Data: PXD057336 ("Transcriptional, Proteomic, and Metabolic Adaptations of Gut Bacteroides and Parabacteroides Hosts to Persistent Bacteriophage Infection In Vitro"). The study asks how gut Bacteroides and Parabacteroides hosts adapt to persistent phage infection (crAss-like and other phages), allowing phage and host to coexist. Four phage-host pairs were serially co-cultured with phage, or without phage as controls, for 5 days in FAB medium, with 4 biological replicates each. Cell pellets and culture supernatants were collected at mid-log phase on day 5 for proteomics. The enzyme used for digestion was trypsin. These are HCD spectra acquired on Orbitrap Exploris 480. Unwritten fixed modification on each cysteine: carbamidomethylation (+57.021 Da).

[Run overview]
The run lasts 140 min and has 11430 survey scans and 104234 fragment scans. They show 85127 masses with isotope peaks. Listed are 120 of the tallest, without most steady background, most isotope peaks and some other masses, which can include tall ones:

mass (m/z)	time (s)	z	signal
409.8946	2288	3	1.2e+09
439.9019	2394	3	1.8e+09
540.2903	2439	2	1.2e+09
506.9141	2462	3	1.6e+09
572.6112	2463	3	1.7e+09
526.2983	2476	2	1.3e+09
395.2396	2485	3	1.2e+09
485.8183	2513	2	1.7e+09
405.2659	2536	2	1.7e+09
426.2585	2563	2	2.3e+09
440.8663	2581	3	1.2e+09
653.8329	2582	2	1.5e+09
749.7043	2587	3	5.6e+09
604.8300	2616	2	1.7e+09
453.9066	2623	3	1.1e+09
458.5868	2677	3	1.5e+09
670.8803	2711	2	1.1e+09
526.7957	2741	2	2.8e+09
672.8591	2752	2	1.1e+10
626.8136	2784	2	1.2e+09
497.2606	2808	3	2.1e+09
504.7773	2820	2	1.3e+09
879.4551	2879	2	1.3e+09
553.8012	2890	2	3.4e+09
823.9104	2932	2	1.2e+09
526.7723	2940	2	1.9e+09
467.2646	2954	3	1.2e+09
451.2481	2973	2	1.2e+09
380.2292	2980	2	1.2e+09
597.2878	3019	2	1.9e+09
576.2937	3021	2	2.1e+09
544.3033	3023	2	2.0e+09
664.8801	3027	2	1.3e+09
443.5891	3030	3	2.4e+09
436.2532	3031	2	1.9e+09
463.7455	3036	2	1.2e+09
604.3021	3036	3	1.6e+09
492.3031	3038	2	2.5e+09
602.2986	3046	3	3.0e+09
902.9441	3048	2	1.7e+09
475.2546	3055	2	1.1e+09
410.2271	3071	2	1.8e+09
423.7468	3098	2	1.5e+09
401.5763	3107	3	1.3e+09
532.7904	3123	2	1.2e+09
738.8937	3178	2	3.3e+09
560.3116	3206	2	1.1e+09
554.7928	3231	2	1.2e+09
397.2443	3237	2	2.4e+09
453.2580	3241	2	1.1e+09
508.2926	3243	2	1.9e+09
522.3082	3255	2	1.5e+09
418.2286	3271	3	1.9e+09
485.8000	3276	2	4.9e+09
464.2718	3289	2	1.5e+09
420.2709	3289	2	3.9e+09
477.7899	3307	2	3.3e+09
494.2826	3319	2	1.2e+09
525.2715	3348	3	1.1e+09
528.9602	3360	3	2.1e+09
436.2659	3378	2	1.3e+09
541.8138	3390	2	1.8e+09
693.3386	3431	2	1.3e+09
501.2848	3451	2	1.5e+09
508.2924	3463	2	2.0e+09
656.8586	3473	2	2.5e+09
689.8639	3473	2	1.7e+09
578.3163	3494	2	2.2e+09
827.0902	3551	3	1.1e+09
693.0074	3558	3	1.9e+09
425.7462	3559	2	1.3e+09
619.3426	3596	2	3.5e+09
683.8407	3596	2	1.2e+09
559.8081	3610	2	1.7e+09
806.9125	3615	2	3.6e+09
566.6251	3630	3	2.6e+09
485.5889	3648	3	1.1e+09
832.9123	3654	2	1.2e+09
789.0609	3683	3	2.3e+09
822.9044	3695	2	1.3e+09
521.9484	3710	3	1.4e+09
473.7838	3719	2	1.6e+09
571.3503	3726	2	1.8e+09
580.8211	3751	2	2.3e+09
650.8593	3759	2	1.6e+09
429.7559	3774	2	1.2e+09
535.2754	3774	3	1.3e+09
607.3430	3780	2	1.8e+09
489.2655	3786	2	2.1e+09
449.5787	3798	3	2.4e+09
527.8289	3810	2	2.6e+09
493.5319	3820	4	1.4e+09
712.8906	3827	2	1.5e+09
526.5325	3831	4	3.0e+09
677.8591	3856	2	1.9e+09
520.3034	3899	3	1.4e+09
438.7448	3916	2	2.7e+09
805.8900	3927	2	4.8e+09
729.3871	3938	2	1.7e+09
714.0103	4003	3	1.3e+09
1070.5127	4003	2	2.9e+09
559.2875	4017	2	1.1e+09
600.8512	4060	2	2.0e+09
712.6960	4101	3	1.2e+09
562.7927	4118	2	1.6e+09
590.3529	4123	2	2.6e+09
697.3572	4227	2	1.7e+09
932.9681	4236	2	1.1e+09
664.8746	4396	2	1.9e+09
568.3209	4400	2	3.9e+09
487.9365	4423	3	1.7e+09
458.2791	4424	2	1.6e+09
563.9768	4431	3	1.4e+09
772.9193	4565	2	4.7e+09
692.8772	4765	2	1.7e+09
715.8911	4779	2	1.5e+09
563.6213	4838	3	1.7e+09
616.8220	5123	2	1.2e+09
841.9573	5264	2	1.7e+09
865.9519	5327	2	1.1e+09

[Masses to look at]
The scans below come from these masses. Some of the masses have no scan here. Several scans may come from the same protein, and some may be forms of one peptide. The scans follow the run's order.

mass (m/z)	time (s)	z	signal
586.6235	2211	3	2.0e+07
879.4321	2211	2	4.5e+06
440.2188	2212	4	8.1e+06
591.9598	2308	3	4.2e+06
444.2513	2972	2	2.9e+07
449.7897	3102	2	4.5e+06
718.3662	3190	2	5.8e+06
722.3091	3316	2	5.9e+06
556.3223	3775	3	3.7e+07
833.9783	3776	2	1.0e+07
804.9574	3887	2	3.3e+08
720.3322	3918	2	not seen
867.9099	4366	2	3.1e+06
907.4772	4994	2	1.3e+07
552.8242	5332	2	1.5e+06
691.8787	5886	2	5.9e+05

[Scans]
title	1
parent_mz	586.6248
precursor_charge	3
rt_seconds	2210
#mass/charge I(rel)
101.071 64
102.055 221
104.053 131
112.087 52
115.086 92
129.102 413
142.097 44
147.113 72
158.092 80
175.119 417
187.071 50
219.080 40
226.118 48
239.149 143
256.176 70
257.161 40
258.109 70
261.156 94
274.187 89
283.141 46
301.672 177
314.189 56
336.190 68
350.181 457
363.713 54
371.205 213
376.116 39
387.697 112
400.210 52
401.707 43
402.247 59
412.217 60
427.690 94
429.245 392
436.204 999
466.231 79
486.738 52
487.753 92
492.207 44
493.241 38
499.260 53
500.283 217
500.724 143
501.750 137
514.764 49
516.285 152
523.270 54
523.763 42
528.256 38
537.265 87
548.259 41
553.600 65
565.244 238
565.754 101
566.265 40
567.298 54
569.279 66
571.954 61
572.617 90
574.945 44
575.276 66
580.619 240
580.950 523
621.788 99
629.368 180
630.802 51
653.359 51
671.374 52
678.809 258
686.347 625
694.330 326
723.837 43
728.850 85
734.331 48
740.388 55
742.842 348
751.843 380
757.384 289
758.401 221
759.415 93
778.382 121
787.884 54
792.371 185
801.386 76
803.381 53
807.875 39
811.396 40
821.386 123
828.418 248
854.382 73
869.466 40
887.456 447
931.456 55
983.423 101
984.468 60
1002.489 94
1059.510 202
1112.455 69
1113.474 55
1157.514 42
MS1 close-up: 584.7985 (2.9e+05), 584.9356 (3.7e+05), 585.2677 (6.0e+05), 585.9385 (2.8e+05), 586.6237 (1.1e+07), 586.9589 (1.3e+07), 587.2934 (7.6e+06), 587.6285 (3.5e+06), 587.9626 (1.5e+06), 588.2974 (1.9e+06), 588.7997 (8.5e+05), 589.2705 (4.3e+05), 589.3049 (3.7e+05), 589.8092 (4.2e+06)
Top hit: VRDGRDGDEELNQVR
Confidence: 99%
Protein: RagB/SusD family nutrient uptake outer membrane protein (DWX27_05170, A0A3E4L1I9, Bacteroides intestinalis)
Labelled peaks: 101.071 (Q immonium); 102.055 (E immonium); 112.087 (R-NH3 immonium); 158.092 (y1-NH3); 175.119 (y1); 239.149 (b2-NH3); 256.176 (b2); 257.161 (y2-NH3); 274.187 (y2); 350.181 (b6²⁺); 371.205 (b3); 402.247 (y3); 427.690 (b8-NH3²⁺); 436.204 (b8²⁺); 492.207 (b9-NH3²⁺); 499.260 (y4-NH3); 500.724 (b9²⁺); 501.750 (y8²⁺); 516.285 (y4); 553.600 (y14³⁺); 565.244 (b10²⁺); 567.298 (b5-NH3); 580.619 (precursor-H2O³⁺); 580.950 (precursor-NH3³⁺); 621.788 (b11²⁺); 629.368 (y5); 678.809 (b12²⁺); 694.330 (y12²⁺); 734.331 (b13-NH3²⁺); 742.842 (b13²⁺); 751.843 (y13²⁺); 792.371 (b14²⁺); 821.386 (y14-NH3²⁺); 854.382 (b8-NH3); 887.456 (y7); 983.423 (b9-NH3); 984.468 (y8-H2O); 1002.489 (y8); 1059.510 (y9); 1112.455 (b10-NH3); 1157.514 (y10-NH3)
Another precursor seems to contribute: KAEKVDMEAAGEAPANK, charge 3, m/z 586.96; its peaks: 147.113 (y1); 261.156 (y2); 429.245 (y4); 500.283 (y5); 671.374 (b6); 686.347 (y7); 757.384 (y8); 828.418 (y9); 931.456 (b8)

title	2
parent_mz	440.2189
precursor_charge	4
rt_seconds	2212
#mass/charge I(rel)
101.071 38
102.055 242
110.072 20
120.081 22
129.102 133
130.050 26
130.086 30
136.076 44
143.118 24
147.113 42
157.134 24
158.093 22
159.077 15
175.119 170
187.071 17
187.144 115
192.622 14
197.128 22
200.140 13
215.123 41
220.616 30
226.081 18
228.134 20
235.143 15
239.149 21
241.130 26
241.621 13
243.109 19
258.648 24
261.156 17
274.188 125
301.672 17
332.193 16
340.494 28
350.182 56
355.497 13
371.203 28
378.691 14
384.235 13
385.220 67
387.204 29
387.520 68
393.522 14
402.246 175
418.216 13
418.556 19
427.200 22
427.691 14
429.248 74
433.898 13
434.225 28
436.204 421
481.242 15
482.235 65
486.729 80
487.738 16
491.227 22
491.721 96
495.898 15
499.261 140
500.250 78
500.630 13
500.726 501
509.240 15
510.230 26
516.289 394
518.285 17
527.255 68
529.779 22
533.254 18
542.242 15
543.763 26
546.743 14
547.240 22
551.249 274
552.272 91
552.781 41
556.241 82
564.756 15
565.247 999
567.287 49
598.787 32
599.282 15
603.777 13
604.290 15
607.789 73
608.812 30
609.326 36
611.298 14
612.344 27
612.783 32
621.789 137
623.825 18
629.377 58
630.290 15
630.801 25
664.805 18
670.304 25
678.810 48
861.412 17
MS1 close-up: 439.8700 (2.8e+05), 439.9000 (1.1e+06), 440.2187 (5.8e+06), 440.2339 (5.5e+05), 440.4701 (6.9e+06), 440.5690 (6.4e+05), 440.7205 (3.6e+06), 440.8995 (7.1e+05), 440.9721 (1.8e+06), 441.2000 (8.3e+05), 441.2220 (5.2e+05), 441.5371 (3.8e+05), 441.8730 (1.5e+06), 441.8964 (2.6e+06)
The same neutral mass as scan 1, at another charge and at about the same time. Shared peaks include that scan's b10²⁺, b11²⁺, b12²⁺, y1, y2, y3, y4 and y5.
Top hit: VRDGRDGDEELNQVR
Confidence: 99%
Protein: RagB/SusD family nutrient uptake outer membrane protein (DWX27_05170, A0A3E4L1I9, Bacteroides intestinalis)
Labelled peaks: 101.071 (Q immonium); 102.055 (E immonium); 120.081 (b2-NH3²⁺); 158.093 (y1-NH3); 175.119 (y1); 200.140 (LN-CO internal); 228.134 (LN internal); 239.149 (b2-NH3); 243.109 (NQ internal); 258.648 (y4²⁺); 274.188 (y2); 350.182 (b6²⁺); 371.203 (b3); 378.691 (b7²⁺); 384.235 (y3-H2O); 385.220 (y3-NH3); 402.246 (y3); 427.200 (b8-H2O²⁺); 427.691 (b8-NH3²⁺); 436.204 (b8²⁺); 491.721 (b9-H2O²⁺); 499.261 (y4-NH3); 500.726 (b9²⁺); 516.289 (y4); 556.241 (b10-H2O²⁺); 565.247 (b10²⁺); 612.344 (y5-NH3); 612.783 (b11-H2O²⁺); 621.789 (b11²⁺); 629.377 (y5); 678.810 (b12²⁺)

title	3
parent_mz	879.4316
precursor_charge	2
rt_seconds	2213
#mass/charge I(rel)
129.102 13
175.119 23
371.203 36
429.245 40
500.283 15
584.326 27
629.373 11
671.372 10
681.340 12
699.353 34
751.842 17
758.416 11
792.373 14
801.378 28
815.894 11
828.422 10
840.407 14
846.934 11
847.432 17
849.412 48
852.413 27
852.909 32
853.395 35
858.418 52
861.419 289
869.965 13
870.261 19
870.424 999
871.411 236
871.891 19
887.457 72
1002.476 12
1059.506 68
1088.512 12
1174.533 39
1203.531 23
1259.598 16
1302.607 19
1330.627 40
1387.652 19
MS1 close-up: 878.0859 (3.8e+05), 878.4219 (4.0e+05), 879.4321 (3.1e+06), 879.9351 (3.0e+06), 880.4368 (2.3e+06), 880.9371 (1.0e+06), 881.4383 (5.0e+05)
Same neutral mass as scan 2, in a different charge state and at about the same time. Shared peaks include scan 2's b3, y1 and y5.
Top hit: VRDGRDGDEELNQVR
Confidence: 99%
Protein: RagB/SusD family nutrient uptake outer membrane protein (DWX27_05170, A0A3E4L1I9, Bacteroides intestinalis)
Labelled peaks: 175.119 (y1); 371.203 (b3); 584.326 (b5); 629.373 (y5); 681.340 (b6-H2O); 699.353 (b6); 751.842 (y13²⁺); 758.416 (y6); 792.373 (b14²⁺); 853.395 (b8-H2O); 870.424 (precursor-H2O²⁺); 887.457 (y7); 1002.476 (y8); 1059.506 (y9); 1174.533 (y10); 1330.627 (y11); 1387.652 (y12)
Another precursor seems to contribute: KAEKVDMEAAGEAPANK, charge 2, m/z 879.94; its peaks: 429.245 (y4); 500.283 (y5); 671.372 (b6); 828.422 (y9); 1203.531 (y12); 1259.598 (b12)

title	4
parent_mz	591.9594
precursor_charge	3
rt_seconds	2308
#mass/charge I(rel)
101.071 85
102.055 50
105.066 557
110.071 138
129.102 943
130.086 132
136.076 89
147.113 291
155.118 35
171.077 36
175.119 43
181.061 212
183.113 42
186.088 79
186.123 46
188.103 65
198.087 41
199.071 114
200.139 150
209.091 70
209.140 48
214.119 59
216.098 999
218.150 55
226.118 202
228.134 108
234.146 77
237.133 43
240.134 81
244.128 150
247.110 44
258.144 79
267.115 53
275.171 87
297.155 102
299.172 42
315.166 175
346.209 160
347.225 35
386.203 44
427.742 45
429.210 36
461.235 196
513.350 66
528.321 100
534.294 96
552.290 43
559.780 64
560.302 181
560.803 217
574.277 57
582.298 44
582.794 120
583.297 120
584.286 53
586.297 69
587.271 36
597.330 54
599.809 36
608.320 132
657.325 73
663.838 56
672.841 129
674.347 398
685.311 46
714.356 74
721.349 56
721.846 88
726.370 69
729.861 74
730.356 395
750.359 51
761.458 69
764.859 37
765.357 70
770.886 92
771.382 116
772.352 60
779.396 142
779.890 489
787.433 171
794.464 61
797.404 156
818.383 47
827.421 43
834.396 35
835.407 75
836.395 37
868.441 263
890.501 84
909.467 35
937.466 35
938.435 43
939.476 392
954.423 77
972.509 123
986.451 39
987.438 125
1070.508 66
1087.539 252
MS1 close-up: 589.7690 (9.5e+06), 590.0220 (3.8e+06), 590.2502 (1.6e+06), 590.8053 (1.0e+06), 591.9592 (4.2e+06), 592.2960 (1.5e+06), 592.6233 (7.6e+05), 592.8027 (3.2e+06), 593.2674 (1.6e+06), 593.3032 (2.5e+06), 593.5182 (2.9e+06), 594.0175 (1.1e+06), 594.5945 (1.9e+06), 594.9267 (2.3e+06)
Top hit: TNAGVFAGREGGYM(+15.99)TVK
Confidence: 80%
Protein: Acetyl-CoA carboxylase-like protein (BT_0137, Q8ABH3, Bacteroides thetaiotaomicron), if the peptide is right
Labelled peaks: 102.055 (E immonium); 129.102 (y1-H2O); 130.086 (y1-NH3); 136.076 (Y immonium); 147.113 (y1); 188.103 (a2); 198.087 (b2-H2O); 199.071 (b2-NH3); 216.098 (b2); 228.134 (AGV internal); 347.225 (y3); 429.210 (b9-NH3²⁺); 584.286 (y11-NH3²⁺); 657.325 (y5); 714.356 (y6); 764.859 (b15²⁺); 770.886 (y15-H2O²⁺); 771.382 (y7); 779.890 (y15²⁺); 986.451 (b10-NH3)

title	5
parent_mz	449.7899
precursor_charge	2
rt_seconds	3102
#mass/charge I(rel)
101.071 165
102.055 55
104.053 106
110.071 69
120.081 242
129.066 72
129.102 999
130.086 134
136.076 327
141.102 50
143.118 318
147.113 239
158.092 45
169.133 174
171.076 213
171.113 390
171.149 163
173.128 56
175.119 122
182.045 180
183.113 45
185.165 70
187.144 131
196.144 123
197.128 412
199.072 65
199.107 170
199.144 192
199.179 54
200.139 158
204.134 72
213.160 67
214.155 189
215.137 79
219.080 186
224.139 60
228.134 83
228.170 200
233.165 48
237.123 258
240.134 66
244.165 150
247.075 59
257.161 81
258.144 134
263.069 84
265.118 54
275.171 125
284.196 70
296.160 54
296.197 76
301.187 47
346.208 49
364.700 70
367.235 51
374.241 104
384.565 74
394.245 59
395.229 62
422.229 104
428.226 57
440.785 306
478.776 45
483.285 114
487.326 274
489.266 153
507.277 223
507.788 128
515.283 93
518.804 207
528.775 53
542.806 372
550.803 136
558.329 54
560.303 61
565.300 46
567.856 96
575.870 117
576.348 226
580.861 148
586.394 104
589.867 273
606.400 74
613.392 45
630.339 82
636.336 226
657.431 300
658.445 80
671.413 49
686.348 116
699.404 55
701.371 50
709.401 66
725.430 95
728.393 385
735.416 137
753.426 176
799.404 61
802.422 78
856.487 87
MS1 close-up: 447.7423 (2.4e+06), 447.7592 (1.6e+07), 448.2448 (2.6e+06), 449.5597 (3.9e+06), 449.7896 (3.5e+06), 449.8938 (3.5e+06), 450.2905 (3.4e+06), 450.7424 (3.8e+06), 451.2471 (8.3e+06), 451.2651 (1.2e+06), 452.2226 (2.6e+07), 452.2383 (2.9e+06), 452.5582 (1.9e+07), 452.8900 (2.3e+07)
Top hit: QIAVLVQK
Confidence: 99%
Protein: Isoprenyl transferase (DWZ95_12845, A0A415N7P0, Bacteroides intestinalis)
Labelled peaks: 101.071 (a1); 129.102 (y1-H2O); 130.086 (y1-NH3); 147.113 (y1); 214.155 (a2); 224.139 (b2-H2O); 244.165 (y4²⁺); 257.161 (y2-H2O); 258.144 (y2-NH3); 275.171 (y2); 296.160 (b3-NH3); 374.241 (y3); 394.245 (b4-H2O); 395.229 (b4-NH3); 440.785 (precursor-H2O²⁺); 487.326 (y4); 586.394 (y5); 606.400 (b6-H2O); 657.431 (y6)

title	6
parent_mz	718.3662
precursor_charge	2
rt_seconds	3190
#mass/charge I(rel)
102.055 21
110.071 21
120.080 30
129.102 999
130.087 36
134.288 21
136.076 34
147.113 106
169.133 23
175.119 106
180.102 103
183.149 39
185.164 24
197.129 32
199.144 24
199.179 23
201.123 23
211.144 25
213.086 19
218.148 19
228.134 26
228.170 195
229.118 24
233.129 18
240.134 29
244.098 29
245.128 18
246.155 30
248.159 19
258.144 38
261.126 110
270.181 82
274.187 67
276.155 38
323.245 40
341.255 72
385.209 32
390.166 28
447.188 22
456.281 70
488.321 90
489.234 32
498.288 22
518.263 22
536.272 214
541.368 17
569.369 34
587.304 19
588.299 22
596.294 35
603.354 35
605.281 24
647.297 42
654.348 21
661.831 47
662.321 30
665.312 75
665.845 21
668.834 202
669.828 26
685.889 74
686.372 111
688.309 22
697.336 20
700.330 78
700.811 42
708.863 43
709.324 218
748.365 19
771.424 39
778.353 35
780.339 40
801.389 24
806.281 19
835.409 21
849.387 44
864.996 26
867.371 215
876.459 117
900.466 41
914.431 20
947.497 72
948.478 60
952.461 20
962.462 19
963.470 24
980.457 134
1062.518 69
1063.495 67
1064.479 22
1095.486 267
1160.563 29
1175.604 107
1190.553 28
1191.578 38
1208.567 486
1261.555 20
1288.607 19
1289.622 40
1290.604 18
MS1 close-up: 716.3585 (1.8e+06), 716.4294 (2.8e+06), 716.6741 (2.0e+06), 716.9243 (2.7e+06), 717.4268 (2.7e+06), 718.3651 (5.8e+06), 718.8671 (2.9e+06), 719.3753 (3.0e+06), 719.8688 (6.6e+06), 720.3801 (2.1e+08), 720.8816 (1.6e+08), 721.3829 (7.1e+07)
Top hit: VKLDISDEPYEK
Confidence: 75%
Other candidates: VKLDLSDEPYEK (25%)
Mass alone cannot separate the I and L versions.
Protein: RagB/SusD family nutrient uptake outer membrane protein (DWX27_05170, A0A3E4L1I9, Bacteroides intestinalis)
Labelled peaks (top candidate): 102.055 (E immonium); 129.102 (y1-H2O); 130.087 (y1-NH3); 136.076 (Y immonium); 147.113 (y1); 211.144 (b2-NH3); 228.170 (b2); 258.144 (y2-H2O); 276.155 (y2); 323.245 (b3-H2O); 341.255 (b3); 390.166 (EPY internal); 456.281 (b4); 518.263 (y4-H2O); 536.272 (y4); 541.368 (a5); 569.369 (b5); 647.297 (y5-H2O); 665.312 (y5); 668.834 (y11²⁺); 771.424 (b7); 780.339 (y6); 867.371 (y7); 900.466 (b8); 980.457 (y8); 1095.486 (y9); 1190.553 (y10-H2O); 1208.567 (y10); 1289.622 (b11)

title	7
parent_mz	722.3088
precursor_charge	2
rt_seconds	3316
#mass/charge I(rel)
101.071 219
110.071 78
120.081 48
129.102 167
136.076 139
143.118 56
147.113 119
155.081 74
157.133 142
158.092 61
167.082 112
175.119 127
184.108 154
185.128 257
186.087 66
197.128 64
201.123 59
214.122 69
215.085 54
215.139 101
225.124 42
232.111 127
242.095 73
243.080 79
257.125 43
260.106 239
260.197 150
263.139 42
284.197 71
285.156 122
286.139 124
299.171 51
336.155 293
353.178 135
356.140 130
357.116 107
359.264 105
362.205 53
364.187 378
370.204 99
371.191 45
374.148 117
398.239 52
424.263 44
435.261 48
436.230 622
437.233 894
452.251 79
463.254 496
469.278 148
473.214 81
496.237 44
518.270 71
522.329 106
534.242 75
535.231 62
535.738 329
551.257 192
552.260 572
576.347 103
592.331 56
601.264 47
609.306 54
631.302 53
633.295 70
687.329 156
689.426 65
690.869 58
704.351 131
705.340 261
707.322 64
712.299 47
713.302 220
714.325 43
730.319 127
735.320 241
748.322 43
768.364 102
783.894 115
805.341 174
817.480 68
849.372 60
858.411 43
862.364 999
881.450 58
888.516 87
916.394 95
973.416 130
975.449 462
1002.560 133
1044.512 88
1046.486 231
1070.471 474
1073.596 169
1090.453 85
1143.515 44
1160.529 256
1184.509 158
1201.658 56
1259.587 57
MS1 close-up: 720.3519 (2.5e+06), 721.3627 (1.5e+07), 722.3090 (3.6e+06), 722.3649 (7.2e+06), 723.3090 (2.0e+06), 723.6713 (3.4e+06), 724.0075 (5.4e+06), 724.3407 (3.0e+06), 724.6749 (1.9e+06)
Top hit: QMNPGWEQHPGY
Confidence: 99%
Protein: RagB/SusD family nutrient uptake outer membrane protein (DWX27_05170, A0A3E4L1I9, Bacteroides intestinalis)
Labelled peaks: 101.071 (a1); 110.071 (H immonium); 136.076 (Y immonium); 232.111 (a2); 242.095 (b2-H2O); 243.080 (b2-NH3); 260.106 (b2); 336.155 (y3); 356.140 (b3-H2O); 374.148 (b3); 473.214 (y4); 535.738 (y9²⁺); 712.299 (y6-H2O); 713.302 (precursor-H2O²⁺); 730.319 (y6); 735.320 (PGWEQH internal); 916.394 (y7); 973.416 (y8); 1070.471 (y9); 1090.453 (b9-H2O); 1184.509 (y10)
Another precursor seems to contribute: ALVNALGGDDNAGTR, charge 2, m/z 722.36; its peaks: 175.119 (y1); 185.128 (b2); 284.197 (b3); 398.239 (b4); 469.278 (b5); 518.270 (y5); 633.295 (y6); 748.322 (y7); 805.341 (y8); 862.364 (y9); 975.449 (y10); 1046.486 (y11); 1160.529 (y12)

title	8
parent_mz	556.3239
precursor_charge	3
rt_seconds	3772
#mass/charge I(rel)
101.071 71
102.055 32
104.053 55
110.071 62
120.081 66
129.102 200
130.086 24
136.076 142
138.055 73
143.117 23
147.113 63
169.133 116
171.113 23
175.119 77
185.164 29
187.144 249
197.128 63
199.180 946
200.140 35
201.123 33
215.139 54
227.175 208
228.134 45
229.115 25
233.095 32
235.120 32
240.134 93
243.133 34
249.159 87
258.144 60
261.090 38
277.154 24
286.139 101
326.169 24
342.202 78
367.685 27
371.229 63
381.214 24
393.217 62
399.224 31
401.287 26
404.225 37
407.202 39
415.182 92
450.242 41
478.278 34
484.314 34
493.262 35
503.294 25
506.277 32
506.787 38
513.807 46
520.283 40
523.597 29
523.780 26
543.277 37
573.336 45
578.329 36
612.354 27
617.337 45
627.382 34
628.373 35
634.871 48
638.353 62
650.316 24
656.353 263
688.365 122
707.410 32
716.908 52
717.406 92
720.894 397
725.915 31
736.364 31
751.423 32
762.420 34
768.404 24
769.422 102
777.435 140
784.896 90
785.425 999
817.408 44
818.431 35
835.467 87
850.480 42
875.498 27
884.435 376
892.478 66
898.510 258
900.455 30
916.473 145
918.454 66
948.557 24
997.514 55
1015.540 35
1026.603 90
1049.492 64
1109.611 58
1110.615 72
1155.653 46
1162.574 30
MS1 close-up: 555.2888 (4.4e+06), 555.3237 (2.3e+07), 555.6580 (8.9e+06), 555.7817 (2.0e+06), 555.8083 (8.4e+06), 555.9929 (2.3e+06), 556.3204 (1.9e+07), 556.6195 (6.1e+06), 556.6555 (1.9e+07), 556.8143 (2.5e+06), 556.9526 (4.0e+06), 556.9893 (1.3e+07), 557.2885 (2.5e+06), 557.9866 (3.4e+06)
Top hit: IIGDIEKLPANVQTR
Confidence: 99%
Protein: Isoprenyl transferase (DWZ95_12845, A0A415N7P0, Bacteroides intestinalis)
Labelled peaks: 101.071 (Q immonium); 102.055 (E immonium); 143.117 (IG-CO internal); 171.113 (IG internal); 175.119 (y1); 199.180 (a2); 200.140 (VQ-CO internal); 215.139 (IE-CO internal); 227.175 (b2); 228.134 (VQ internal); 240.134 (EK-H2O internal); 243.133 (IE internal); 258.144 (EK internal); 286.139 (IGD internal); 371.229 (a4); 381.214 (b4-H2O); 393.217 (y7²⁺); 399.224 (b4); 404.225 (y3); 415.182 (GDIE internal); 484.314 (IEKL internal); 503.294 (y4); 513.807 (y9²⁺); 578.329 (y10²⁺); 617.337 (y5); 634.871 (y11²⁺); 720.894 (y13²⁺); 768.404 (y7-NH3); 777.435 (y14²⁺); 785.425 (y7); 898.510 (y8); 1026.603 (y9); 1155.653 (y10)
Another precursor seems to contribute: VPTAHIMTEDGDLIR, charge 3, m/z 556.62; its peaks: 197.128 (b2); 401.287 (y3); 573.336 (y5); 688.365 (y6); 817.408 (y7); 918.454 (y8); 1049.492 (y9); 1162.574 (y10)

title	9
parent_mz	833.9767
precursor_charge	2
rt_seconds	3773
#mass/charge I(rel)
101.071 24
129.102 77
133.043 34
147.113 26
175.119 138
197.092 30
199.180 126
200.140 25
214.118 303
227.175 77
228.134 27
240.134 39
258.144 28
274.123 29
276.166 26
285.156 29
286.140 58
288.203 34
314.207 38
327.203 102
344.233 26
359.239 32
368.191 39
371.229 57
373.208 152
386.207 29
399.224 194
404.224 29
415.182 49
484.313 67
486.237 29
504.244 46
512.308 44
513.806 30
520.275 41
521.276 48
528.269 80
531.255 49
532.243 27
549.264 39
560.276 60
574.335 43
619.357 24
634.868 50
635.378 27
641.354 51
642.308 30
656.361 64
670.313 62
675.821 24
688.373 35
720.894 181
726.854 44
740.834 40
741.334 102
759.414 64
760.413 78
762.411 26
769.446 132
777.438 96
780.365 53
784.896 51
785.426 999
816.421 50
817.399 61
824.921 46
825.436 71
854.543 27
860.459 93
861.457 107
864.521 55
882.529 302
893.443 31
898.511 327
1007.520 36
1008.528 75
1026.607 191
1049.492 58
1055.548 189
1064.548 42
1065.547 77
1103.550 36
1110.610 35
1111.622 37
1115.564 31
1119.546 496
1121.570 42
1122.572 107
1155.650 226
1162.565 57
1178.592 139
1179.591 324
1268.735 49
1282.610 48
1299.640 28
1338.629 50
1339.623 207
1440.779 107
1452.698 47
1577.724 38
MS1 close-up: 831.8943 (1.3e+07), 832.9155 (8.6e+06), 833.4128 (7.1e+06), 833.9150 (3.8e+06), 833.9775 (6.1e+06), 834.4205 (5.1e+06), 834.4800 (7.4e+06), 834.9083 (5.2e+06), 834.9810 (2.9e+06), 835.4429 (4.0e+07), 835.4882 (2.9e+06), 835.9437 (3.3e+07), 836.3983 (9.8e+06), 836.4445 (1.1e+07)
Same neutral mass as scan 8, in a different charge state and at about the same time. The peaks in common include scan 8's y7, y8, y9, y9²⁺, y10, y11²⁺, y13²⁺ and y14²⁺.
Top hit: IIGDIEKLPANVQTR
Confidence: 99%
Protein: Isoprenyl transferase (DWZ95_12845, A0A415N7P0, Bacteroides intestinalis)
Labelled peaks: 101.071 (Q immonium); 175.119 (y1); 199.180 (a2); 200.140 (VQ-CO internal); 214.118 (NV internal); 227.175 (b2); 228.134 (VQ internal); 240.134 (EK-H2O internal); 258.144 (EK internal); 276.166 (y2); 286.140 (IGD internal); 371.229 (a4); 399.224 (b4); 404.224 (y3); 415.182 (GDIE internal); 484.313 (a5); 512.308 (b5); 513.806 (y9²⁺); 634.868 (y11²⁺); 641.354 (b6); 688.373 (y6); 720.894 (y13²⁺); 769.446 (b7); 777.438 (y14²⁺); 785.426 (y7); 864.521 (b8-H2O); 882.529 (b8); 898.511 (y8); 1026.607 (y9); 1155.650 (y10); 1268.735 (y11); 1440.779 (y13)
Another precursor seems to contribute: LGNTYPEITQM(+15.99)QTR, charge 2, m/z 834.41; its peaks: 285.156 (b3); 549.264 (b5); 780.365 (y6); 1119.546 (y9); 1282.610 (y10)

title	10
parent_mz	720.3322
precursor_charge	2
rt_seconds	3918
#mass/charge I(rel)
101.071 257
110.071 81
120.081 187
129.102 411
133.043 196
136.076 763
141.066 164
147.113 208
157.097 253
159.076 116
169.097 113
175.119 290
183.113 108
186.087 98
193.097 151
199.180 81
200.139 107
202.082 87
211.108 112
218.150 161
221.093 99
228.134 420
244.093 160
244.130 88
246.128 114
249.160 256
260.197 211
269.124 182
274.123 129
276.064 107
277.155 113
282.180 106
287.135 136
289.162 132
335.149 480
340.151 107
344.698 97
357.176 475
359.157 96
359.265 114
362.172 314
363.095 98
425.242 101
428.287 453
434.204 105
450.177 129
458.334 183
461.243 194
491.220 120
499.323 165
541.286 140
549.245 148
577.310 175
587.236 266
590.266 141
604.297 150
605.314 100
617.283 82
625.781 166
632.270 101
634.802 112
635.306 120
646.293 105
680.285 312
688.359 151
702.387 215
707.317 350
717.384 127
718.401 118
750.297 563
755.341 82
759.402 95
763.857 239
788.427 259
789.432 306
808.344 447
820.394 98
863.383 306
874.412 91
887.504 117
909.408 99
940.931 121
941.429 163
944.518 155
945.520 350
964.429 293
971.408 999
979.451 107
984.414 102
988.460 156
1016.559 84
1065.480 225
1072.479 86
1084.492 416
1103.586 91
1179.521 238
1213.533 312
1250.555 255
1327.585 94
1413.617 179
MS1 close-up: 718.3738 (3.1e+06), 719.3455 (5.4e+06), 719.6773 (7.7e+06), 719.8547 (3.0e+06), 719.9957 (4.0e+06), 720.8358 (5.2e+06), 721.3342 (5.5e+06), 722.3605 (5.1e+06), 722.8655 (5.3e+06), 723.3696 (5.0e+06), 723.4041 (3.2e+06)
Top hit: no confident match
Part of the spectrum fits: LNELYQMCVDR, charge 2, m/z 720.83; its peaks: 175.119 (y1); 228.134 (b2); 357.176 (b3); 549.245 (y4); 680.285 (y5); 808.344 (y6); 971.408 (y7); 1084.492 (y8); 1213.533 (y9); 1327.585 (y10)

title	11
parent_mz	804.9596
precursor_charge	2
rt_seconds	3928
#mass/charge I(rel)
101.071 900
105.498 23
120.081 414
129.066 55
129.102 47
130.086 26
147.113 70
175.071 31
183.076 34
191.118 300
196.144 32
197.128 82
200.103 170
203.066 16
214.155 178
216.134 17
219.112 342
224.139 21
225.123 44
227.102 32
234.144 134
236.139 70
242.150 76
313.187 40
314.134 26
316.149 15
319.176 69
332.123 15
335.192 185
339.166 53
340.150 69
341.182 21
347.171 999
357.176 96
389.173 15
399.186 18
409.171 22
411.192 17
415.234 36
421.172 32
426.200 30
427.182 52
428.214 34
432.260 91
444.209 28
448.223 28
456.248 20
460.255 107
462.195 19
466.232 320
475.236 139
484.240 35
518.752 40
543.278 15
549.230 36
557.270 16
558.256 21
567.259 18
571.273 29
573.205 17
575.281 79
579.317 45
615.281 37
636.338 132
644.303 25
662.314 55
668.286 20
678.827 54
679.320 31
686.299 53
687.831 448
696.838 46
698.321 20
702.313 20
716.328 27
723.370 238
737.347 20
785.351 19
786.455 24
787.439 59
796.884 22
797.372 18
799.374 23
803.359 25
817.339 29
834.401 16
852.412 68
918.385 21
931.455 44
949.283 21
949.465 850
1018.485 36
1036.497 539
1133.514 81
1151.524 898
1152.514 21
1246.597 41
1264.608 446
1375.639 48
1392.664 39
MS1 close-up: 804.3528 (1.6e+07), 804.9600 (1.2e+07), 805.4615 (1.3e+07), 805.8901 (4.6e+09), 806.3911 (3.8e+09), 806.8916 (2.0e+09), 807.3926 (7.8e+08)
Top hit: unidentified
Part of the spectrum fits: FAQIDSPESGIMTSK, charge 2, m/z 805.89; its peaks: 147.113 (y1); 219.112 (b2); 234.144 (y2); 335.192 (y3); 347.171 (b3); 460.255 (b4); 466.232 (y4); 575.281 (b5); 579.317 (y5); 636.338 (y6); 662.314 (b6); 723.370 (y7); 852.412 (y8); 949.465 (y9); 1036.497 (y10); 1151.524 (y11); 1264.608 (y12); 1392.664 (y13)

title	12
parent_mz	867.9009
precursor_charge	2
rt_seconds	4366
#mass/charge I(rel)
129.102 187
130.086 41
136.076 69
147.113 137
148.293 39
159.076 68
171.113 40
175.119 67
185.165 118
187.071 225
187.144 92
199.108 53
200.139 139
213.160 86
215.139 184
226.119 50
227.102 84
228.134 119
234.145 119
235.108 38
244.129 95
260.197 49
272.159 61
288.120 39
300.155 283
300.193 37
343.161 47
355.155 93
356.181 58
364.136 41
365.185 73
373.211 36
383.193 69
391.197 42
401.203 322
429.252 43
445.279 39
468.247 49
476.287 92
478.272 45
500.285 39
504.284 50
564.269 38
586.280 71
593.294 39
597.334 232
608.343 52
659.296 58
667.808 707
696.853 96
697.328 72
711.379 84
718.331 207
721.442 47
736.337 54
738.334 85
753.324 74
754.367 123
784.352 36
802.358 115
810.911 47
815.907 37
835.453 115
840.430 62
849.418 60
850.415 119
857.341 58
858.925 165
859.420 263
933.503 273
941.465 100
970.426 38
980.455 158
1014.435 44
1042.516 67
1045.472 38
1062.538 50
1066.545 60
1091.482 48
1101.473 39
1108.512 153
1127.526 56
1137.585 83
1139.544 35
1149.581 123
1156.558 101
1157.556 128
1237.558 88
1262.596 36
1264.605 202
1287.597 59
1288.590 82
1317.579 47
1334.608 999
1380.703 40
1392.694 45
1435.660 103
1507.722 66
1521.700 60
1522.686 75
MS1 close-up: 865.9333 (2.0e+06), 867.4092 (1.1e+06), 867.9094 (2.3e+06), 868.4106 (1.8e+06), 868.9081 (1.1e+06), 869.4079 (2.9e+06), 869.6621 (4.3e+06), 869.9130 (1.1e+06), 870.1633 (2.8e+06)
Top hit: GELTPEQINCDLMSK
Confidence: 90%
Protein: Isoprenyl transferase (DWZ95_12845, A0A415N7P0, Bacteroides intestinalis)
Labelled peaks: 129.102 (y1-H2O); 130.086 (y1-NH3); 147.113 (y1); 159.076 (a2); 171.113 (TP-CO internal); 187.071 (b2); 187.144 (LT-CO internal); 199.108 (TP internal); 200.139 (IN-CO internal); 215.139 (LT internal); 227.102 (PE internal); 228.134 (IN internal); 234.145 (y2); 272.159 (a3); 300.155 (b3); 365.185 (y3); 373.211 (a4); 383.193 (b4-H2O); 401.203 (b4); 468.247 (PEQI internal); 478.272 (y4); 593.294 (y5); 659.296 (y11-NH3²⁺); 667.808 (y11²⁺); 718.331 (y12²⁺); 738.334 (b7-NH3); 753.324 (y6); 980.455 (y8); 1091.482 (y9-NH3); 1108.512 (y9); 1237.558 (y10); 1317.579 (y11-NH3); 1334.608 (y11); 1435.660 (y12)

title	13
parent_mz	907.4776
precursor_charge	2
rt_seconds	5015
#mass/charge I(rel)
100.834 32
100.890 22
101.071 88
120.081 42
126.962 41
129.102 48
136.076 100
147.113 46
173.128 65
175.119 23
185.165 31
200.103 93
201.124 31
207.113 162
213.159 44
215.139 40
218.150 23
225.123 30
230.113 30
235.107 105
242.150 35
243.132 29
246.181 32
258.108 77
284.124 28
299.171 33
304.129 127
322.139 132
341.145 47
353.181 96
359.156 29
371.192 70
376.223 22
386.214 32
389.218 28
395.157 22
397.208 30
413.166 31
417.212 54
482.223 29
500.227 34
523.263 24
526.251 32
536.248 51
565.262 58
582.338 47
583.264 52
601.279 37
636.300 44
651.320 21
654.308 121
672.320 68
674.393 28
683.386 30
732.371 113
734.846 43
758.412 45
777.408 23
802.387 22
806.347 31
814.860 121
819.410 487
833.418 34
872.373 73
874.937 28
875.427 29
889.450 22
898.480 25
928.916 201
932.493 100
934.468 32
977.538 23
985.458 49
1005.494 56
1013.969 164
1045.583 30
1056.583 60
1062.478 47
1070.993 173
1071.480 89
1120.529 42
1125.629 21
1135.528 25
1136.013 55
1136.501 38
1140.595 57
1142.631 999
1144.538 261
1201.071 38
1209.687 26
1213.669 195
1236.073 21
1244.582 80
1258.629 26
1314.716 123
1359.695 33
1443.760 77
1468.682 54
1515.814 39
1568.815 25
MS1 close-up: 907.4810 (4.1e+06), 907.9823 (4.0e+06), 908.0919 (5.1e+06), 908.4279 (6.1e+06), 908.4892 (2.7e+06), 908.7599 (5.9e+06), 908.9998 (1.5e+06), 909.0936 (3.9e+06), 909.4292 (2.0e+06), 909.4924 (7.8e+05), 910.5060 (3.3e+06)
Top hit: ELQETAPLLPAQFSNR
Confidence: 99%
Protein: RagB/SusD family nutrient uptake outer membrane protein (DWX27_05170, A0A3E4L1I9, Bacteroides intestinalis)
Labelled peaks: 101.071 (Q immonium); 120.081 (F immonium); 175.119 (y1); 215.139 (a2); 225.123 (b2-H2O); 243.132 (b2); 341.145 (QET-H2O internal); 353.181 (b3-H2O); 359.156 (QET internal); 371.192 (b3); 482.223 (b4-H2O); 523.263 (y4); 601.279 (b5); 651.320 (y5); 654.308 (b6-H2O); 672.320 (b6); 777.408 (y14-H2O²⁺); 802.387 (y7-NH3); 819.410 (y7); 932.493 (y8); 977.538 (b9-H2O); 1045.583 (y9); 1142.631 (y10); 1213.669 (y11); 1314.716 (y12); 1443.760 (y13)
Another precursor seems to contribute: AYSIFNGILDCPNHDATTPVCGTAK, charge 3, m/z 908.09; its peaks: 147.113 (y1); 218.150 (y2); 235.107 (b2); 322.139 (b3); 536.248 (y5); 732.371 (y7); 833.418 (y8); 934.468 (y9); 1120.529 (y11); 1468.682 (y14)

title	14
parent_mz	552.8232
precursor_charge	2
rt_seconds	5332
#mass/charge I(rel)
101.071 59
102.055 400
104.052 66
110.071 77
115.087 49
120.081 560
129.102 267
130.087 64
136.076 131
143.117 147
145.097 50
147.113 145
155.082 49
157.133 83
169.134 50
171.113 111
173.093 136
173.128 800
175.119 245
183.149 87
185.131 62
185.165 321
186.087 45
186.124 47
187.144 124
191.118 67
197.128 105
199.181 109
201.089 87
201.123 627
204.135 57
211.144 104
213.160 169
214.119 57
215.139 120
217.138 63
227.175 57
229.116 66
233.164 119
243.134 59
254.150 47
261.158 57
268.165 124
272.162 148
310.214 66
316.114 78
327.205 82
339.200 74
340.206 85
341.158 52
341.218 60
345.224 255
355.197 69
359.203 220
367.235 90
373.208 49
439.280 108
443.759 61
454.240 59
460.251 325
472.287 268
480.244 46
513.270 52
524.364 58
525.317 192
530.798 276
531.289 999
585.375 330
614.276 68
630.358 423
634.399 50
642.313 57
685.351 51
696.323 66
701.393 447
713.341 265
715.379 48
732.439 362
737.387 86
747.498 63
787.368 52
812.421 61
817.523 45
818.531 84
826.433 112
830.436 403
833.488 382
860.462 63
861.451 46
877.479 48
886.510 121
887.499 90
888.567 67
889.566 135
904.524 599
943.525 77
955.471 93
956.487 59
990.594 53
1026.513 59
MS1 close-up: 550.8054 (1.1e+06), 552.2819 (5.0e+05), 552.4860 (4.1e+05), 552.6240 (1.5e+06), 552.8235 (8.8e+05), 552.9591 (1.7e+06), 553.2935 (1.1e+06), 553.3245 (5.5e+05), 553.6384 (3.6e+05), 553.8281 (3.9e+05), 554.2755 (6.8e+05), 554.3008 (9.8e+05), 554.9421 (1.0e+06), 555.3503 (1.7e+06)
Top hit: SLATFLLSPR
Confidence: 99%
Protein: DUF2075 domain-containing protein (DWZ95_05660, A0A415NCB7, Bacteroides intestinalis)
Labelled peaks: 120.081 (F immonium); 173.128 (a2); 175.119 (y1); 201.123 (b2); 254.150 (b3-H2O); 272.162 (b3); 355.197 (b4-H2O); 359.203 (y3); 373.208 (b4); 443.759 (y8-H2O²⁺); 472.287 (y4); 585.375 (y5); 732.439 (y6); 886.510 (y8-H2O); 887.499 (y8-NH3); 904.524 (y8)
Another precursor seems to contribute: VIGQDEAIEAVADAVR, charge 3, m/z 552.62; its peaks: 213.160 (b2); 345.224 (y3); 460.251 (y4); 531.289 (y5); 630.358 (y6); 642.313 (b6); 701.393 (y7); 713.341 (b7); 826.433 (b8); 830.436 (y8); 943.525 (y9); 955.471 (b9); 1026.513 (b10)

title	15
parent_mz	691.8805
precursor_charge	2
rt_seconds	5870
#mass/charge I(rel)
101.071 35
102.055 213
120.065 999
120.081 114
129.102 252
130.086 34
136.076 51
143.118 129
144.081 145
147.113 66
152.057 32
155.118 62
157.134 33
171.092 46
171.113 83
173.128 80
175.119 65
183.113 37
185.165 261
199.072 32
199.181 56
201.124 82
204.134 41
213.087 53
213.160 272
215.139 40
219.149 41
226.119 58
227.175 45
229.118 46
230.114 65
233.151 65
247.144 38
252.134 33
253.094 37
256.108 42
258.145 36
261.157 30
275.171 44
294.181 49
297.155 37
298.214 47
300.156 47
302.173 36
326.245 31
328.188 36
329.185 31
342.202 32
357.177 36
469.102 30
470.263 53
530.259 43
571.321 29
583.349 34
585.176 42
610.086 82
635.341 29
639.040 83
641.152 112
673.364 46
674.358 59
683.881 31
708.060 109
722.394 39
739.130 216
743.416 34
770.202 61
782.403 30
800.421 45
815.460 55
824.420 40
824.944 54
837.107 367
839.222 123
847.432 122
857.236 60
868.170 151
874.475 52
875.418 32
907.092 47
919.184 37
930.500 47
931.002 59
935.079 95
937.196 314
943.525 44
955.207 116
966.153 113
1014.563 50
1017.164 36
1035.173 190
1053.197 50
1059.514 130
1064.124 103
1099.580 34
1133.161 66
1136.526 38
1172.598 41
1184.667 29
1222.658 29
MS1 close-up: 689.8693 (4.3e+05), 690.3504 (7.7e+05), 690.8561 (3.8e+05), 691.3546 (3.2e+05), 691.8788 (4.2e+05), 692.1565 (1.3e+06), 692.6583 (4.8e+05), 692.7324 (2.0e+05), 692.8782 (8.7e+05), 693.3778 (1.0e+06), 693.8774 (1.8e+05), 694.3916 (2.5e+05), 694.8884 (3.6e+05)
Top hit: no peptide assigned

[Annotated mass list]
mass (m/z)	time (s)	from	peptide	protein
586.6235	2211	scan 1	VRDGRDGDEELNQVR	RagB/SusD family nutrient uptake outer membrane protein (A0A3E4L1I9)
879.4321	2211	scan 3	VRDGRDGDEELNQVR	RagB/SusD family nutrient uptake outer membrane protein (A0A3E4L1I9)
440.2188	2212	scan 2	VRDGRDGDEELNQVR	RagB/SusD family nutrient uptake outer membrane protein (A0A3E4L1I9)
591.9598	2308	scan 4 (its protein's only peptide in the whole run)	TNAGVFAGREGGYM(+15.99)TVK (uncertain)	Acetyl-CoA carboxylase-like protein (Q8ABH3), if the peptide is right (rests on one peptide)
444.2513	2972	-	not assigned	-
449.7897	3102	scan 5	QIAVLVQK	Isoprenyl transferase (A0A415N7P0)
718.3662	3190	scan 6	VKLDISDEPYEK (I or L uncertain)	RagB/SusD family nutrient uptake outer membrane protein (A0A3E4L1I9)
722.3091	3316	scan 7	QMNPGWEQHPGY	RagB/SusD family nutrient uptake outer membrane protein (A0A3E4L1I9)
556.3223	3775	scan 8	IIGDIEKLPANVQTR	Isoprenyl transferase (A0A415N7P0)
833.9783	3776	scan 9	IIGDIEKLPANVQTR	Isoprenyl transferase (A0A415N7P0)
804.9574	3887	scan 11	not assigned	-
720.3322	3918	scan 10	not assigned	-
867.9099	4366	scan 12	GELTPEQINCDLMSK	Isoprenyl transferase (A0A415N7P0)
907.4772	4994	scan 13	ELQETAPLLPAQFSNR	RagB/SusD family nutrient uptake outer membrane protein (A0A3E4L1I9)
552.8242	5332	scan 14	SLATFLLSPR	DUF2075 domain-containing protein (A0A415NCB7)
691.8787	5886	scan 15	not assigned	-

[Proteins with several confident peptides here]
- Scans 1, 2, 3, 6, 7 and 13: 4 peptides of RagB/SusD family nutrient uptake outer membrane protein (DWX27_05170, A0A3E4L1I9, Bacteroides intestinalis). These scans cover residues 202-217, 398-409, 452-466 and 534-545 of its 545 residues.
- Scans 5, 8, 9 and 12: 3 peptides of Isoprenyl transferase (DWZ95_12845, A0A415N7P0, Bacteroides intestinalis). These scans cover residues 102-116 and 150-172 of its 244 residues.